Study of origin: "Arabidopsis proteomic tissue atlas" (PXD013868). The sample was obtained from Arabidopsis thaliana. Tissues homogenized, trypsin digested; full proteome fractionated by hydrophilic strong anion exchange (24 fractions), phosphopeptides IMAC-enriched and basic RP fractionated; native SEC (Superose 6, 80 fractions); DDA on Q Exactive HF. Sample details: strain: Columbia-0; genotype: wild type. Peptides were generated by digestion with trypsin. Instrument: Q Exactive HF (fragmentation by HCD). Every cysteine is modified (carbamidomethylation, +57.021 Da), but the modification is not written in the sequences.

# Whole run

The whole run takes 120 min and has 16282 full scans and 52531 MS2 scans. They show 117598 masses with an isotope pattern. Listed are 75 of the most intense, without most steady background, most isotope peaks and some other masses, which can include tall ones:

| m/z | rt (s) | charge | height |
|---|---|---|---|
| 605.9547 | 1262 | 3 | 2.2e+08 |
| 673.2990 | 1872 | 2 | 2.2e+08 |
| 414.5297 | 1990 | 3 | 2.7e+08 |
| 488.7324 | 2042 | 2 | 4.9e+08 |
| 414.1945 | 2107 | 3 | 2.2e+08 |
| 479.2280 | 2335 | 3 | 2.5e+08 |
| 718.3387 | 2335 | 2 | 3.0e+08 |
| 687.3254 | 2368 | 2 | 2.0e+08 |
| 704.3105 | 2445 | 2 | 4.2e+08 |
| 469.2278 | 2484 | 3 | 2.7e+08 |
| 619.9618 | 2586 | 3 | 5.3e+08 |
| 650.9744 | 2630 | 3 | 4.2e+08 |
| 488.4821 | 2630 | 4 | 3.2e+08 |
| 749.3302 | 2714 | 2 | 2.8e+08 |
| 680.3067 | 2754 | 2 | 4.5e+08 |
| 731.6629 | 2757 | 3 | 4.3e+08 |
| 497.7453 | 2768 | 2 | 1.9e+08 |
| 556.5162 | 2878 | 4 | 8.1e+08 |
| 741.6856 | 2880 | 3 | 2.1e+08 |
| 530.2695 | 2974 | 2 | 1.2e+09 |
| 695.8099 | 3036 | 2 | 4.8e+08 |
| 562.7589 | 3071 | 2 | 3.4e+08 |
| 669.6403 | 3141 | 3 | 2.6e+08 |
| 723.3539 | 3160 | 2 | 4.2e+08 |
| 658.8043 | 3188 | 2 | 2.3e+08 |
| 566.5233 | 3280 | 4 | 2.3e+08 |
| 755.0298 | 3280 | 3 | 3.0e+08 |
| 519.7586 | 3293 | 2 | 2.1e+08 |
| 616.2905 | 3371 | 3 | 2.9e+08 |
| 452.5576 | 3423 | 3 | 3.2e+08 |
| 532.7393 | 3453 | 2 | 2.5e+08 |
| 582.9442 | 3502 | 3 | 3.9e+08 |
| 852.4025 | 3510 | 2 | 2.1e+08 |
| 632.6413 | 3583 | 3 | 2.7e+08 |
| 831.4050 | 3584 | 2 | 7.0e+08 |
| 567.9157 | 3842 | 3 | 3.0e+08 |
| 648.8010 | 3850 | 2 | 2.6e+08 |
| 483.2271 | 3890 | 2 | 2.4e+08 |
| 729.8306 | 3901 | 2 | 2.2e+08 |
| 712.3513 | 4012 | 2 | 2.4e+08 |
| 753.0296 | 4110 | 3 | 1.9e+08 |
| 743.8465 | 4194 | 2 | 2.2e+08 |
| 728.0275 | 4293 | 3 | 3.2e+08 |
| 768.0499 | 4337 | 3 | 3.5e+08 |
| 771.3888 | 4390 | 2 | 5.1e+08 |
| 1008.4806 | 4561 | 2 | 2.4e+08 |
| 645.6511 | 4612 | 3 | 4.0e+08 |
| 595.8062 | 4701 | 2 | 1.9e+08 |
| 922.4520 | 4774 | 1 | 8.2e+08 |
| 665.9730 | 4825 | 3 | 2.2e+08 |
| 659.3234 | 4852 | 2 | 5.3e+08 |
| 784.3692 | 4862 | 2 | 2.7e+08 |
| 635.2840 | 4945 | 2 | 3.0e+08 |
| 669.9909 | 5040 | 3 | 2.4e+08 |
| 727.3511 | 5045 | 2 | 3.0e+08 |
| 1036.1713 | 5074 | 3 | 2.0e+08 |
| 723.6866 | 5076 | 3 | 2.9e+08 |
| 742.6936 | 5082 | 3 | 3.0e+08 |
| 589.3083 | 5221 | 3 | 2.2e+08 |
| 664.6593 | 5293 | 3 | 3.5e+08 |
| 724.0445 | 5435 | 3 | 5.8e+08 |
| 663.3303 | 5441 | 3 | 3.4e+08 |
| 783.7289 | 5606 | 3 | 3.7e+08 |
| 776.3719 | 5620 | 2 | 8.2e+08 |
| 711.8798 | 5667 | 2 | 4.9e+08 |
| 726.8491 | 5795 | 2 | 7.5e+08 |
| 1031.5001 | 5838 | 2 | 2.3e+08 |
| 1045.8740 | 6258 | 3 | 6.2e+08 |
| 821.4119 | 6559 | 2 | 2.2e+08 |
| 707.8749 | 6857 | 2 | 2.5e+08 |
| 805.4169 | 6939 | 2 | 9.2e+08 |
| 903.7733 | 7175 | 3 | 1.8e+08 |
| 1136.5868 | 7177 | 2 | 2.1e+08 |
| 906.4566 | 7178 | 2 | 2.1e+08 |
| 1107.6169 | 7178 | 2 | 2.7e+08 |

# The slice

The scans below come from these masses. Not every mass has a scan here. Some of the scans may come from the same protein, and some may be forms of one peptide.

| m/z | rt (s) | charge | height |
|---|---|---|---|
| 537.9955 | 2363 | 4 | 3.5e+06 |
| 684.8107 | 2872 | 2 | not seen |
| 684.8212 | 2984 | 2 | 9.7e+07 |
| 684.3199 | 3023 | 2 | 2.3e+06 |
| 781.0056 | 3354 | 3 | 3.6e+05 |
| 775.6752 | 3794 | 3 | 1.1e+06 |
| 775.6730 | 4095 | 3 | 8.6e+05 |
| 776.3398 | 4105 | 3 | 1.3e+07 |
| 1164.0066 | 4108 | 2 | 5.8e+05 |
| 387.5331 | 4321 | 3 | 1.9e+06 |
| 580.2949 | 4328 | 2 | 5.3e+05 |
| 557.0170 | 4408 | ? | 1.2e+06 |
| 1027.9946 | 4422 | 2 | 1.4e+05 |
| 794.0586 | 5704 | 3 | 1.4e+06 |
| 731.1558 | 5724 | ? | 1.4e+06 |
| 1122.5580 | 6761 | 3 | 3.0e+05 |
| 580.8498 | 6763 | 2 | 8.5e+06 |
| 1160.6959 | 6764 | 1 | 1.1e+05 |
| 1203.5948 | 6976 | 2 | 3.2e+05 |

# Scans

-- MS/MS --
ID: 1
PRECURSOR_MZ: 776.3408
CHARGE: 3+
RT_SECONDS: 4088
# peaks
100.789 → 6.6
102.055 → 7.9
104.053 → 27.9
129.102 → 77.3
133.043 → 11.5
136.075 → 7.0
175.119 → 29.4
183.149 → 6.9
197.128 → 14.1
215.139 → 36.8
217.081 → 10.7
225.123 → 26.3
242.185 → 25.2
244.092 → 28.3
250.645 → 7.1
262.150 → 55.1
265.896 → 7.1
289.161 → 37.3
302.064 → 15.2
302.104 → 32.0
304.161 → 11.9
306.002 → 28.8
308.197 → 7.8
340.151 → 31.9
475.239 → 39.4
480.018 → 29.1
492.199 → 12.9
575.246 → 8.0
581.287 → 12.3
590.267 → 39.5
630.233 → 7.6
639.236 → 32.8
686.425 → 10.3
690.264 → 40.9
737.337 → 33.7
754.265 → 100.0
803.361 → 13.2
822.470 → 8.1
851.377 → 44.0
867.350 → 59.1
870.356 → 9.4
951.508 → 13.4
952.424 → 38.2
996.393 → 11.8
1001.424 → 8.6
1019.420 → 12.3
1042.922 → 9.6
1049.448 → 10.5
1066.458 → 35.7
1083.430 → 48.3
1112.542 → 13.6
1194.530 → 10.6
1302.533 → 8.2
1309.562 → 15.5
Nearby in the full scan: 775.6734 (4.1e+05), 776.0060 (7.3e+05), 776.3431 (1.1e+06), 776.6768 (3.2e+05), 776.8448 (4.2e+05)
ID: KLPPISADECMSEIDM(ox)DDSR via the M+2 peak
ID confidence: 0.99
Assigned peaks:
- immonium E, 102.055
- immonium M, 104.053
- immonium C(cam), 133.043
- y1, 175.119
- b2, 242.185
- y2, 262.150
- int LPP, 308.197
- y4, 492.199
- y5, 639.236
- y6-CH4SO, 690.264
- y6, 754.265
- b8, 822.470
- y7, 867.350
- b9, 951.508
- y8, 996.393
- y9-CH4SO, 1019.420
- y9, 1083.430

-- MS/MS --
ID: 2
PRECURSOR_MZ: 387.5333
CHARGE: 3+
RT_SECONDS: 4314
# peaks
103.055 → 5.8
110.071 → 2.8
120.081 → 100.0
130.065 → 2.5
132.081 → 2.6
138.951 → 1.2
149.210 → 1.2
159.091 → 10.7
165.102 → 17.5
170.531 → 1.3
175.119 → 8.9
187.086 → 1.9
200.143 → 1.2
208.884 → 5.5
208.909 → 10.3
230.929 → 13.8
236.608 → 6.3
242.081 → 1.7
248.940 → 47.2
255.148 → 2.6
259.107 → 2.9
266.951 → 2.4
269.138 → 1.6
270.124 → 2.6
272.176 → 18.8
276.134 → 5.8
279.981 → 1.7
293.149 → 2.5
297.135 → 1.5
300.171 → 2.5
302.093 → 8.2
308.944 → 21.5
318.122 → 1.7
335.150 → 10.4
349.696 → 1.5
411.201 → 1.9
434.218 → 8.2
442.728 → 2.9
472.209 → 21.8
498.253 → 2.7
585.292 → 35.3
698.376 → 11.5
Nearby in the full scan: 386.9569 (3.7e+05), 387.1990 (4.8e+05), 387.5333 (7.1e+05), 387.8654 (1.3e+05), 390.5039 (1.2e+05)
ID: FQWILHCR via the M+1 peak
ID confidence: 0.99
Assigned peaks:
- immonium H, 110.071
- immonium F, 120.081
- immonium W, 159.091
- y1, 175.119
- y3++, 236.608
- b2-NH3, 259.107
- int WI-CO, 272.176
- b2, 276.134
- y4++, 293.149
- int WI, 300.171
- y2-NH3, 318.122
- y2, 335.150
- a3, 434.218
- y6++, 442.728
- y3, 472.209
- y4, 585.292
- y5, 698.376

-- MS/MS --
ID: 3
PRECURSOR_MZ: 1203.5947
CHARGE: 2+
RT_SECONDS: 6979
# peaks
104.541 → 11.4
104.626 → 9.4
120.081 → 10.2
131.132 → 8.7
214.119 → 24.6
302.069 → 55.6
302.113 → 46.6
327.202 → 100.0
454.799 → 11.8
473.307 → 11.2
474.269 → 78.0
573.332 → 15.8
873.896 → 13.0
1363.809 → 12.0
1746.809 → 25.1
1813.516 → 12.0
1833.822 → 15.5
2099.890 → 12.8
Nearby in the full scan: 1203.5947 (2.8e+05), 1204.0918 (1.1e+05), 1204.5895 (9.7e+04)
ID: (carb)-GILFVSPGLDSYDGMIIGEHSR
ID confidence: 0.40
Assigned peaks:
- immonium F, 120.081
- b2, 214.119
- b3, 327.202
- int ILFV, 473.307
- b4, 474.269
- b5, 573.332
- y16++, 873.896
- y16, 1746.809
- y17, 1833.822

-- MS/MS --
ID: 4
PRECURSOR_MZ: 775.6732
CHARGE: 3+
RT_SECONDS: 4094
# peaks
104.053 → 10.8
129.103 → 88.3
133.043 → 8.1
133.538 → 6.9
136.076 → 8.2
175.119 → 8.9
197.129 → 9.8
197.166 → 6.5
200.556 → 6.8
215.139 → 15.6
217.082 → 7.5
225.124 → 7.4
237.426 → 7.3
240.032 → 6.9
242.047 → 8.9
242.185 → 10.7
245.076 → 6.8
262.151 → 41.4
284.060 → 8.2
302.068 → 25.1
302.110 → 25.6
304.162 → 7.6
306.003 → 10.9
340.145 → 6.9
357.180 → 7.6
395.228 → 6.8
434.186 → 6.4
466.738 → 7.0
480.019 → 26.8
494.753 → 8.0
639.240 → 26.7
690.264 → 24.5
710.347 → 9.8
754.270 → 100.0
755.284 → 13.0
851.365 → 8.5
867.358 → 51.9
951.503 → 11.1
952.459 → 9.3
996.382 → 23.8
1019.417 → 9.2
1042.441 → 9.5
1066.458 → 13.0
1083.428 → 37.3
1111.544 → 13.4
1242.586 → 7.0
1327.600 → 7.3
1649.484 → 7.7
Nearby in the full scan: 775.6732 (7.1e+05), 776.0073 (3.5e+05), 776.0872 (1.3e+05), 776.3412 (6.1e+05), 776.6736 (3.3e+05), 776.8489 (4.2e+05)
ID: KLPPISADECMSEIDM(ox)DDSR
ID confidence: 0.99
Assigned peaks:
- immonium M, 104.053
- immonium C(cam), 133.043
- y1, 175.119
- int SE, 217.082
- b2, 242.185
- int DE, 245.076
- y2, 262.151
- int PPIS, 395.228
- y7++, 434.186
- y5, 639.240
- y6-CH4SO, 690.264
- y6, 754.270
- y7, 867.358
- b9, 951.503
- y8, 996.382
- y9, 1083.428
- b10, 1111.544
- b11, 1242.586

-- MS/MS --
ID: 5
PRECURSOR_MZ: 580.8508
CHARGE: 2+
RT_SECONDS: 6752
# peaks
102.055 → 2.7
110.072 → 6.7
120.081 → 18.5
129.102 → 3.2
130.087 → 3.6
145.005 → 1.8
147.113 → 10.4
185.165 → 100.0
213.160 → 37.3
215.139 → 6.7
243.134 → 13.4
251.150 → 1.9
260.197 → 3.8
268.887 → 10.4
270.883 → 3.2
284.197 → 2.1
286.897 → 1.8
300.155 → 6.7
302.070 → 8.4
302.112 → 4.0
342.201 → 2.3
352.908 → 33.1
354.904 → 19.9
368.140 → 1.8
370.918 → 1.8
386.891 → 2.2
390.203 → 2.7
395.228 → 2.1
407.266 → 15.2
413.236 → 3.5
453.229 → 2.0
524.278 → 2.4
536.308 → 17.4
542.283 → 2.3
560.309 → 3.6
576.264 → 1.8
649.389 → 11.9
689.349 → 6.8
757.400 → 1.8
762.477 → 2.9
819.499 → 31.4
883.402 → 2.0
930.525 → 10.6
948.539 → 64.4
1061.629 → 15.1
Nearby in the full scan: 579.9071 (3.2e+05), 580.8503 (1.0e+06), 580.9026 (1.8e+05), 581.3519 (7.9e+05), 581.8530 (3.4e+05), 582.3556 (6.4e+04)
ID: VLEGLIEFLK
ID confidence: 0.99
Assigned peaks:
- immonium E, 102.055
- immonium F, 120.081
- y1-H2O, 129.102
- y1-NH3, 130.087
- y1, 147.113
- a2, 185.165
- b2, 213.160
- int LE-CO, 215.139
- int LE, 243.134
- y2, 260.197
- int GLI, 284.197
- int LEG, 300.155
- b3, 342.201
- int IEF, 390.203
- y3, 407.266
- y4, 536.308
- y5, 649.389
- y6, 762.477
- y7, 819.499
- y8-H2O, 930.525
- y8, 948.539
- y9, 1061.629

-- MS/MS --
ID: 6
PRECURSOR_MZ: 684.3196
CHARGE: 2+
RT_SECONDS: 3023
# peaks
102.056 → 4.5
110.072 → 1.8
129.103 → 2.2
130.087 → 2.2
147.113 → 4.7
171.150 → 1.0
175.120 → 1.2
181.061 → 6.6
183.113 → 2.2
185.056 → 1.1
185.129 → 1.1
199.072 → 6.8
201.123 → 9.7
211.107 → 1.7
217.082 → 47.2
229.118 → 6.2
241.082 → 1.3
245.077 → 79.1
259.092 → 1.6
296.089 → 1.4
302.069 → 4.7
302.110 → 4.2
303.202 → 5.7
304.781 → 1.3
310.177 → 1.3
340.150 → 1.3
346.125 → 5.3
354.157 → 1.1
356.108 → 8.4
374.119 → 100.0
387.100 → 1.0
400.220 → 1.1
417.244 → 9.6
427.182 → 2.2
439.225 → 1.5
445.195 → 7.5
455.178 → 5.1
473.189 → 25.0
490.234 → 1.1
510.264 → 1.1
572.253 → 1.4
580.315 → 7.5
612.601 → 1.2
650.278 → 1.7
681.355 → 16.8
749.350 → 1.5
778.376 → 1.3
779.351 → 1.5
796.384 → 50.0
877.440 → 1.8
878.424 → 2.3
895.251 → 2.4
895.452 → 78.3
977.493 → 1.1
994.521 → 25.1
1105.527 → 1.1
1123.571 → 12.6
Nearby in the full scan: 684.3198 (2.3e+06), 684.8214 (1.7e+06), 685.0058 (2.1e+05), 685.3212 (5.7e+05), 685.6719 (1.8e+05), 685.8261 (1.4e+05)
ID: DEEVVDTYNGVK
ID confidence: 0.99
Assigned peaks:
- immonium E, 102.056
- y1-H2O, 129.103
- y1-NH3, 130.087
- y1, 147.113
- int EV-CO, 201.123
- int EV-H2O, 211.107
- a2, 217.082
- int EV, 229.118
- int EE-H2O, 241.082
- b2, 245.077
- int EE, 259.092
- y3, 303.202
- a3, 346.125
- b3-H2O, 356.108
- b3, 374.119
- y4-NH3, 400.220
- y4, 417.244
- y8-H2O++, 439.225
- a4, 445.195
- b4-H2O, 455.178
- b4, 473.189
- b5, 572.253
- y5, 580.315
- y6, 681.355
- y7-H2O, 778.376
- y7-NH3, 779.351
- y7, 796.384
- y8-H2O, 877.440
- y8-NH3, 878.424
- y8, 895.452
- y9-NH3, 977.493
- y9, 994.521
- y10, 1123.571

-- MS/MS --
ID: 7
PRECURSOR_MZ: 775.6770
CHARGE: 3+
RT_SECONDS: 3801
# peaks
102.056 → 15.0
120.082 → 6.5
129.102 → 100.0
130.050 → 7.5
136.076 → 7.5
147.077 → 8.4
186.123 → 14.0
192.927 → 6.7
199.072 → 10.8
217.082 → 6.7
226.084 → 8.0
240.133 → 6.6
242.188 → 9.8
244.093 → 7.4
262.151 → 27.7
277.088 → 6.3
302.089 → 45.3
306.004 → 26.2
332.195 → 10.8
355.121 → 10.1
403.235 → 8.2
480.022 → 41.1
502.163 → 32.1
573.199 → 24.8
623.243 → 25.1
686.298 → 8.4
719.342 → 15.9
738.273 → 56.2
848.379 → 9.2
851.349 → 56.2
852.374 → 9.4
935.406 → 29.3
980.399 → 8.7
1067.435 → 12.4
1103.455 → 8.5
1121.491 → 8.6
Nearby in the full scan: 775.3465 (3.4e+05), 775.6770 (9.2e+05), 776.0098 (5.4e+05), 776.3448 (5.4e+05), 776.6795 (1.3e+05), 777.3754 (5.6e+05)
ID: KLPPISADECM(ox)SEIDMDDSR
ID confidence: 0.90
Assigned peaks:
- immonium E, 102.056
- b2, 242.188
- y2, 262.151
- y5, 623.243
- y6, 738.273
- y7, 851.349
- y8, 980.399
- y9, 1067.435

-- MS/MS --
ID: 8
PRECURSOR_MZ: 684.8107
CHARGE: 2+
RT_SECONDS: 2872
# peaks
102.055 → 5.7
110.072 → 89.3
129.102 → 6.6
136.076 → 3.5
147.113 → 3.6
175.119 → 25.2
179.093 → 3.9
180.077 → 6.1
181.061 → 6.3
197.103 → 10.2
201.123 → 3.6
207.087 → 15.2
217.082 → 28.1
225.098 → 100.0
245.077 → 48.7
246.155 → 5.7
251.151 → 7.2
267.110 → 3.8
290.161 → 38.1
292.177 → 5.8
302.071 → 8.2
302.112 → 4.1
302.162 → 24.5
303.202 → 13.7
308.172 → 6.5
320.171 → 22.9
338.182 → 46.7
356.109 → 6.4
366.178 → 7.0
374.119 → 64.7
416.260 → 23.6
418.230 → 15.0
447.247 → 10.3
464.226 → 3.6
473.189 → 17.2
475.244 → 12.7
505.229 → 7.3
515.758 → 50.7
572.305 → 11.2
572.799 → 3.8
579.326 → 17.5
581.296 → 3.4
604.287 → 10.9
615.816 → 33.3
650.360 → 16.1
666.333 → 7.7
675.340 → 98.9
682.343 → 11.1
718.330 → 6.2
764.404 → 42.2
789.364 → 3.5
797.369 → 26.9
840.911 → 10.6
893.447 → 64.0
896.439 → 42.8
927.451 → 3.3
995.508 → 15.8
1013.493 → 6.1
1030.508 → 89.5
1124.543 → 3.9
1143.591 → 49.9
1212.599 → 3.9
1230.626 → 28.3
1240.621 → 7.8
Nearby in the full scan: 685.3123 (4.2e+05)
Against scan 6, this peptide measures about 0.98 Da heavier. Shared peaks include that scan's b2, b3, b4, y1 and y3. Moved by the same mass: that scan's y4 to 418.230, y5 to 581.296, y6 to 682.343, y7 to 797.369, y8 to 896.439.
ID: DEEVVDTYN(deam)GVK
ID confidence: 0.99
Assigned peaks:
- immonium E, 102.055
- y1-H2O, 129.102
- immonium Y, 136.076
- y1, 147.113
- a2, 217.082
- b2, 245.077
- y3, 303.202
- b3-H2O, 356.109
- b3, 374.119
- y4, 418.230
- b4, 473.189
- y5, 581.296
- y6, 682.343
- y7, 797.369
- y8, 896.439
- y9, 995.508
- y10, 1124.543

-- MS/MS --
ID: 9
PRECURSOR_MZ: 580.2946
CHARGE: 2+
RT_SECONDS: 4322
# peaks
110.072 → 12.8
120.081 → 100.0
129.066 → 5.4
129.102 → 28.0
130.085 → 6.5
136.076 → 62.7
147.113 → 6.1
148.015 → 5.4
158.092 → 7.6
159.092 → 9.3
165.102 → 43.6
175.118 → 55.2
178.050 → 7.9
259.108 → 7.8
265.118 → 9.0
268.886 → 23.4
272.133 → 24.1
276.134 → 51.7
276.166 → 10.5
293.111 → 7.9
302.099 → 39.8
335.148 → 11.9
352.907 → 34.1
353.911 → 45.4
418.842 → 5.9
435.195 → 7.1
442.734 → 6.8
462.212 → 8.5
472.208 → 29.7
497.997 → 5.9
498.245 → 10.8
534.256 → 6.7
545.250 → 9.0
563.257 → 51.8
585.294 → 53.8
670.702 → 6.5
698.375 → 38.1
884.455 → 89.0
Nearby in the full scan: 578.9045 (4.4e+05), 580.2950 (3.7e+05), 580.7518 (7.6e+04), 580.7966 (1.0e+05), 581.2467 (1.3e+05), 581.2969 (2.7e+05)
ID: FQWILHCR
ID confidence: 0.99
Assigned peaks:
- immonium H, 110.072
- immonium F, 120.081
- y1-NH3, 158.092
- immonium W, 159.092
- y1, 175.118
- b2-NH3, 259.108
- b2, 276.134
- y2, 335.148
- y6++, 442.734
- b3, 462.212
- y3, 472.208
- y7-NH3++, 498.245
- y4, 585.294
- y5, 698.375
- y6, 884.455

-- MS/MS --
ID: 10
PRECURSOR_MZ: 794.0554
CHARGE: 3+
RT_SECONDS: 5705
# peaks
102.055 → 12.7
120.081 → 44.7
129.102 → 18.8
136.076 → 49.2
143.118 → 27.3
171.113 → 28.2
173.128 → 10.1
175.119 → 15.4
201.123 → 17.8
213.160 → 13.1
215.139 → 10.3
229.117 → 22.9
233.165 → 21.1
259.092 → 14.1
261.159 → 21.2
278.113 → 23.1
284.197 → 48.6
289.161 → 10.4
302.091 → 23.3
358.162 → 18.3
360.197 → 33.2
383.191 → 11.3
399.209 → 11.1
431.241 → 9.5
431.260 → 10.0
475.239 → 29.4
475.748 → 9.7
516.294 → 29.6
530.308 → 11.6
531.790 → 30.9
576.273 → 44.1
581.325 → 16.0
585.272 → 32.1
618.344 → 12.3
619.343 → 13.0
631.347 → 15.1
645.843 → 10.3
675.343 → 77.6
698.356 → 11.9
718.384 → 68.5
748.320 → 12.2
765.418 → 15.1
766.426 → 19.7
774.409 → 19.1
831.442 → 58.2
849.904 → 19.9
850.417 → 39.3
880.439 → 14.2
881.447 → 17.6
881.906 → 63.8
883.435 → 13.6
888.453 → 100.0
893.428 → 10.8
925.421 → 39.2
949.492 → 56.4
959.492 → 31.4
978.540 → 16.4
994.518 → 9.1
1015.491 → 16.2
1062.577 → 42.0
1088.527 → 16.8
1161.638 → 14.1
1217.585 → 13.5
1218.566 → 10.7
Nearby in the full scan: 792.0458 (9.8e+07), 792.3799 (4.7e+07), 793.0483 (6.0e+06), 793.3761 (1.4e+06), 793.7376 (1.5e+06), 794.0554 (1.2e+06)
ID: GILFVSPGLDSYDGM(ox)IIGEHSR via the M+1 peak
ID confidence: 0.90
Assigned peaks:
- immonium E, 102.055
- immonium F, 120.081
- immonium Y, 136.076
- a2, 143.118
- b2, 171.113
- y1, 175.119
- b3, 284.197
- int PGLD, 383.191
- y3, 399.209
- b4, 431.260
- y5, 585.272
- y6, 698.356
- y13++, 748.320
- y16-CH4SO++, 849.904
- y16++, 881.906
- y17-CH4SO++, 893.428
- y17++, 925.421
- y9, 1015.491

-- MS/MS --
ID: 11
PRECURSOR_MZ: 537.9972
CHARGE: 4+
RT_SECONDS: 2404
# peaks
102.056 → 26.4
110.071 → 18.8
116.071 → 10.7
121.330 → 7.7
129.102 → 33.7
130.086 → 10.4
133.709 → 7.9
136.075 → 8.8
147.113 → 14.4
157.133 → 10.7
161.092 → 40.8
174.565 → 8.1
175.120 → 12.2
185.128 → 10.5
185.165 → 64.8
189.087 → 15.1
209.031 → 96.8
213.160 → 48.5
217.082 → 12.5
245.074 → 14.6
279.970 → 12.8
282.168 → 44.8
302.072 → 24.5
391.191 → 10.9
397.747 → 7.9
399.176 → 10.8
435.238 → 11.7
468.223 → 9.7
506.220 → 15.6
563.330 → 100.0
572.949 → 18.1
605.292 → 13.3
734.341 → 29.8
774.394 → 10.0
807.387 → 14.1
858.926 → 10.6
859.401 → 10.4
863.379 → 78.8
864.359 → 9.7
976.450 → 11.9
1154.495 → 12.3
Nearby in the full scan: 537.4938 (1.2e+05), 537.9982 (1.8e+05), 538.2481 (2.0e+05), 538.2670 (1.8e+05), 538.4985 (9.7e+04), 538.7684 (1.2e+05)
ID: TSDEPPRESDDIEDPRYK
ID confidence: 0.90
Assigned peaks:
- immonium E, 102.056
- y1-H2O, 129.102
- y1-NH3, 130.086
- immonium Y, 136.075
- y1, 147.113
- a2, 161.092
- b2, 189.087
- y4++, 282.168
- y4, 563.330
- y14+++, 572.949
- y6, 807.387
- y14++, 858.926

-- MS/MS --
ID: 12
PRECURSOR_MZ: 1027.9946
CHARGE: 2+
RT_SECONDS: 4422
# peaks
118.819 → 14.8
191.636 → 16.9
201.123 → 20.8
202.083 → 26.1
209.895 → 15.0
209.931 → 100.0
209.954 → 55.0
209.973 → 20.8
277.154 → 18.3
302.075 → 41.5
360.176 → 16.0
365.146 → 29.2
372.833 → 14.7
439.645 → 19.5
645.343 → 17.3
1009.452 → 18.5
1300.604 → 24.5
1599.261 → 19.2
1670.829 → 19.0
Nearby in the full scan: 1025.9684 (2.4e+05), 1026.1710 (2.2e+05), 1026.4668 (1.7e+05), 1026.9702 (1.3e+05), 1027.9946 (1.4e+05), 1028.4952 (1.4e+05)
ID: SNYLYLYKDEIYNNNK via the M+1 peak
ID confidence: 0.85
Assigned peaks:
- b2, 202.083
- b3, 365.146
- y8, 1009.452
- y10, 1300.604

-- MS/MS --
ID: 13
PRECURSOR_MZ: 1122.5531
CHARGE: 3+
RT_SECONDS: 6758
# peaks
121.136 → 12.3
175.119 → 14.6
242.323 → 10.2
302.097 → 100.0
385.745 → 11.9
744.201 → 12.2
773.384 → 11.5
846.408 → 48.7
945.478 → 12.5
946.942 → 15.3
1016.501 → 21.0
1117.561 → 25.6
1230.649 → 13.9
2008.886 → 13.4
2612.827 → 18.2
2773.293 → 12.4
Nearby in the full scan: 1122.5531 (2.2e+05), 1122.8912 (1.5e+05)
ID: SSLIAAM(ox)ANHLNFDIYDLELTAVNNNSELR via the M+1 peak
ID confidence: 0.55
Assigned peaks:
- y1, 175.119
- y7, 846.408
- y8, 945.478
- b17++, 946.942
- y9, 1016.501
- y10, 1117.561
- y11, 1230.649

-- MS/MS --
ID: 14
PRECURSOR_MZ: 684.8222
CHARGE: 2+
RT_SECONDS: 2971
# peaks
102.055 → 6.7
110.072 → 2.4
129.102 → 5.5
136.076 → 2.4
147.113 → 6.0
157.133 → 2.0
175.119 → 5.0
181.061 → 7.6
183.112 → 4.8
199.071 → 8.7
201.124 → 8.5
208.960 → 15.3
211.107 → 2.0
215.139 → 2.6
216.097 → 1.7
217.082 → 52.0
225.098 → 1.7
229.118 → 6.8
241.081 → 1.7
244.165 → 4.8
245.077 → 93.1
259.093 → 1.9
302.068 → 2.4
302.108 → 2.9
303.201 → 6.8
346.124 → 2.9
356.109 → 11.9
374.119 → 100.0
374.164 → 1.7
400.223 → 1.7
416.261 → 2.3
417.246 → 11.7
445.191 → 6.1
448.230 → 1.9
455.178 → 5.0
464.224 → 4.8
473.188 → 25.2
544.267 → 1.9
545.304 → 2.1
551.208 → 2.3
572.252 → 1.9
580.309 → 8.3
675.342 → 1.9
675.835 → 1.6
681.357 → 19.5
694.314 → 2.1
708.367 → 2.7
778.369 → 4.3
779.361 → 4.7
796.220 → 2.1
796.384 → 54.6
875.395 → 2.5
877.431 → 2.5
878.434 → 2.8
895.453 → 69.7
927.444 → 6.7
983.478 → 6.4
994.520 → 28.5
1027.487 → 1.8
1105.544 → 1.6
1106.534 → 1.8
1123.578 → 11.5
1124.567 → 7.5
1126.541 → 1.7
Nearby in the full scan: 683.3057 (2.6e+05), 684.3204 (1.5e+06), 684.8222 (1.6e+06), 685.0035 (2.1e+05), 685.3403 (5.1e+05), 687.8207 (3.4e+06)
ID: DEEVVDTYNGVK via the M+1 peak
ID confidence: 0.99
Assigned peaks:
- immonium E, 102.055
- y1-H2O, 129.102
- immonium Y, 136.076
- y1, 147.113
- int EV-CO, 201.124
- int EV-H2O, 211.107
- a2, 217.082
- int EV, 229.118
- int EE-H2O, 241.081
- b2, 245.077
- int EE, 259.093
- y3, 303.201
- a3, 346.124
- b3-H2O, 356.109
- b3, 374.119
- y4-NH3, 400.223
- y4, 417.246
- a4, 445.191
- y8++, 448.230
- b4-H2O, 455.178
- b4, 473.188
- b5, 572.252
- y5, 580.309
- y6, 681.357
- y7-H2O, 778.369
- y7-NH3, 779.361
- y7, 796.384
- y8-NH3, 878.434
- y8, 895.453
- y9, 994.520
- y10-H2O, 1105.544
- y10-NH3, 1106.534

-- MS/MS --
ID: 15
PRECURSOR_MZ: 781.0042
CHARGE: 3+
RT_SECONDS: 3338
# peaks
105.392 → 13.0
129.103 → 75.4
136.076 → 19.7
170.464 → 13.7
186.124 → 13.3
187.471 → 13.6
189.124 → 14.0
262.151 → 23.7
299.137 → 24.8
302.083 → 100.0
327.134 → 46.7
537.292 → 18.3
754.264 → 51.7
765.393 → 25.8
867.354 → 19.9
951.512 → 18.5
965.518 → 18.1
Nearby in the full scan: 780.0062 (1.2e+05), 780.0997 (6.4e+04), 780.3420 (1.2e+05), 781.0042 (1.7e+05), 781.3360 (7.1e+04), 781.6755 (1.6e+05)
Against scan 4, this peptide measures about 15.99 Da heavier. Shared peaks include scan 4's b9, y2, y6 and y7.
ID: KLPPISADECM(ox)SEIDM(ox)DDSR
ID confidence: 0.60
Assigned peaks:
- y2, 262.151
- y6, 754.264
- y7, 867.354
- b9, 951.512

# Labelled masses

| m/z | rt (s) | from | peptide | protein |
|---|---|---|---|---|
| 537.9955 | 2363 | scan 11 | TSDEPPRESDDIEDPRYK | HSR4 |
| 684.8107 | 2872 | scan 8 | DEEVVDTYN(deam)GVK | HSR4 |
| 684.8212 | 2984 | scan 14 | DEEVVDTYNGVK via the M+1 peak | HSR4 |
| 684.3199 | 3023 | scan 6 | DEEVVDTYNGVK | HSR4 |
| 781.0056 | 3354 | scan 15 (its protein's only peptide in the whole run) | KLPPISADECM(ox)SEIDM(ox)DDSR (uncertain) | U1-type domain-containing protein (A0A5S9WJE2), if the peptide is right (rests on one peptide) |
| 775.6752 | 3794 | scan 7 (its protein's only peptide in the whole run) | KLPPISADECM(ox)SEIDMDDSR | U1-type domain-containing protein (A0A5S9WJE2) (rests on one peptide) |
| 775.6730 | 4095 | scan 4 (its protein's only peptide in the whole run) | KLPPISADECMSEIDM(ox)DDSR | U1-type domain-containing protein (A0A5S9WJE2) (rests on one peptide) |
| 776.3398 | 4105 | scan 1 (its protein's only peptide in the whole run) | KLPPISADECMSEIDM(ox)DDSR via the M+2 peak | U1-type domain-containing protein (A0A5S9WJE2) (rests on one peptide) |
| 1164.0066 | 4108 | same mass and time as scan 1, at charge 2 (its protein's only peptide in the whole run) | KLPPISADECMSEIDM(ox)DDSR via the M+2 peak | U1-type domain-containing protein (A0A5S9WJE2) (rests on one peptide) |
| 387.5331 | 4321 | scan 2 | FQWILHCR via the M+1 peak | HSR4 |
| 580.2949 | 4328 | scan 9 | FQWILHCR | HSR4 |
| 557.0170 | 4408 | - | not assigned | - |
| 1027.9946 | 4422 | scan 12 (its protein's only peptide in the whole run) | SNYLYLYKDEIYNNNK via the M+1 peak | SRS5 (rests on one peptide) |
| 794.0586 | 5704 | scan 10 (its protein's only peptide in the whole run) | GILFVSPGLDSYDGM(ox)IIGEHSR via the M+1 peak | Elongation factor family protein (F4IPW5) (rests on one peptide) |
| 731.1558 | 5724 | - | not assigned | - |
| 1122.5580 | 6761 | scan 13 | SSLIAAM(ox)ANHLNFDIYDLELTAVNNNSELR via the M+1 peak (uncertain) | HSR4, if the peptide is right |
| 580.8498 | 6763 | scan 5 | VLEGLIEFLK | HSR4 |
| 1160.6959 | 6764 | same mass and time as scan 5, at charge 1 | VLEGLIEFLK | HSR4 |
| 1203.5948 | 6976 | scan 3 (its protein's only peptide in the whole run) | (carb)-GILFVSPGLDSYDGMIIGEHSR (only a guess) | Elongation factor family protein (F4IPW5), if the peptide is right (rests on one peptide) |

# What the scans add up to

- Scans 2, 5, 6, 8, 9, 11 and 14: 4 peptides of Protein HYPER-SENSITIVITY-RELATED 4 (HSR4, Q8VZG2). These scans cover residues 158-177, 369-386 and 490-499 of its 576 residues. Scan 13 may belong here too.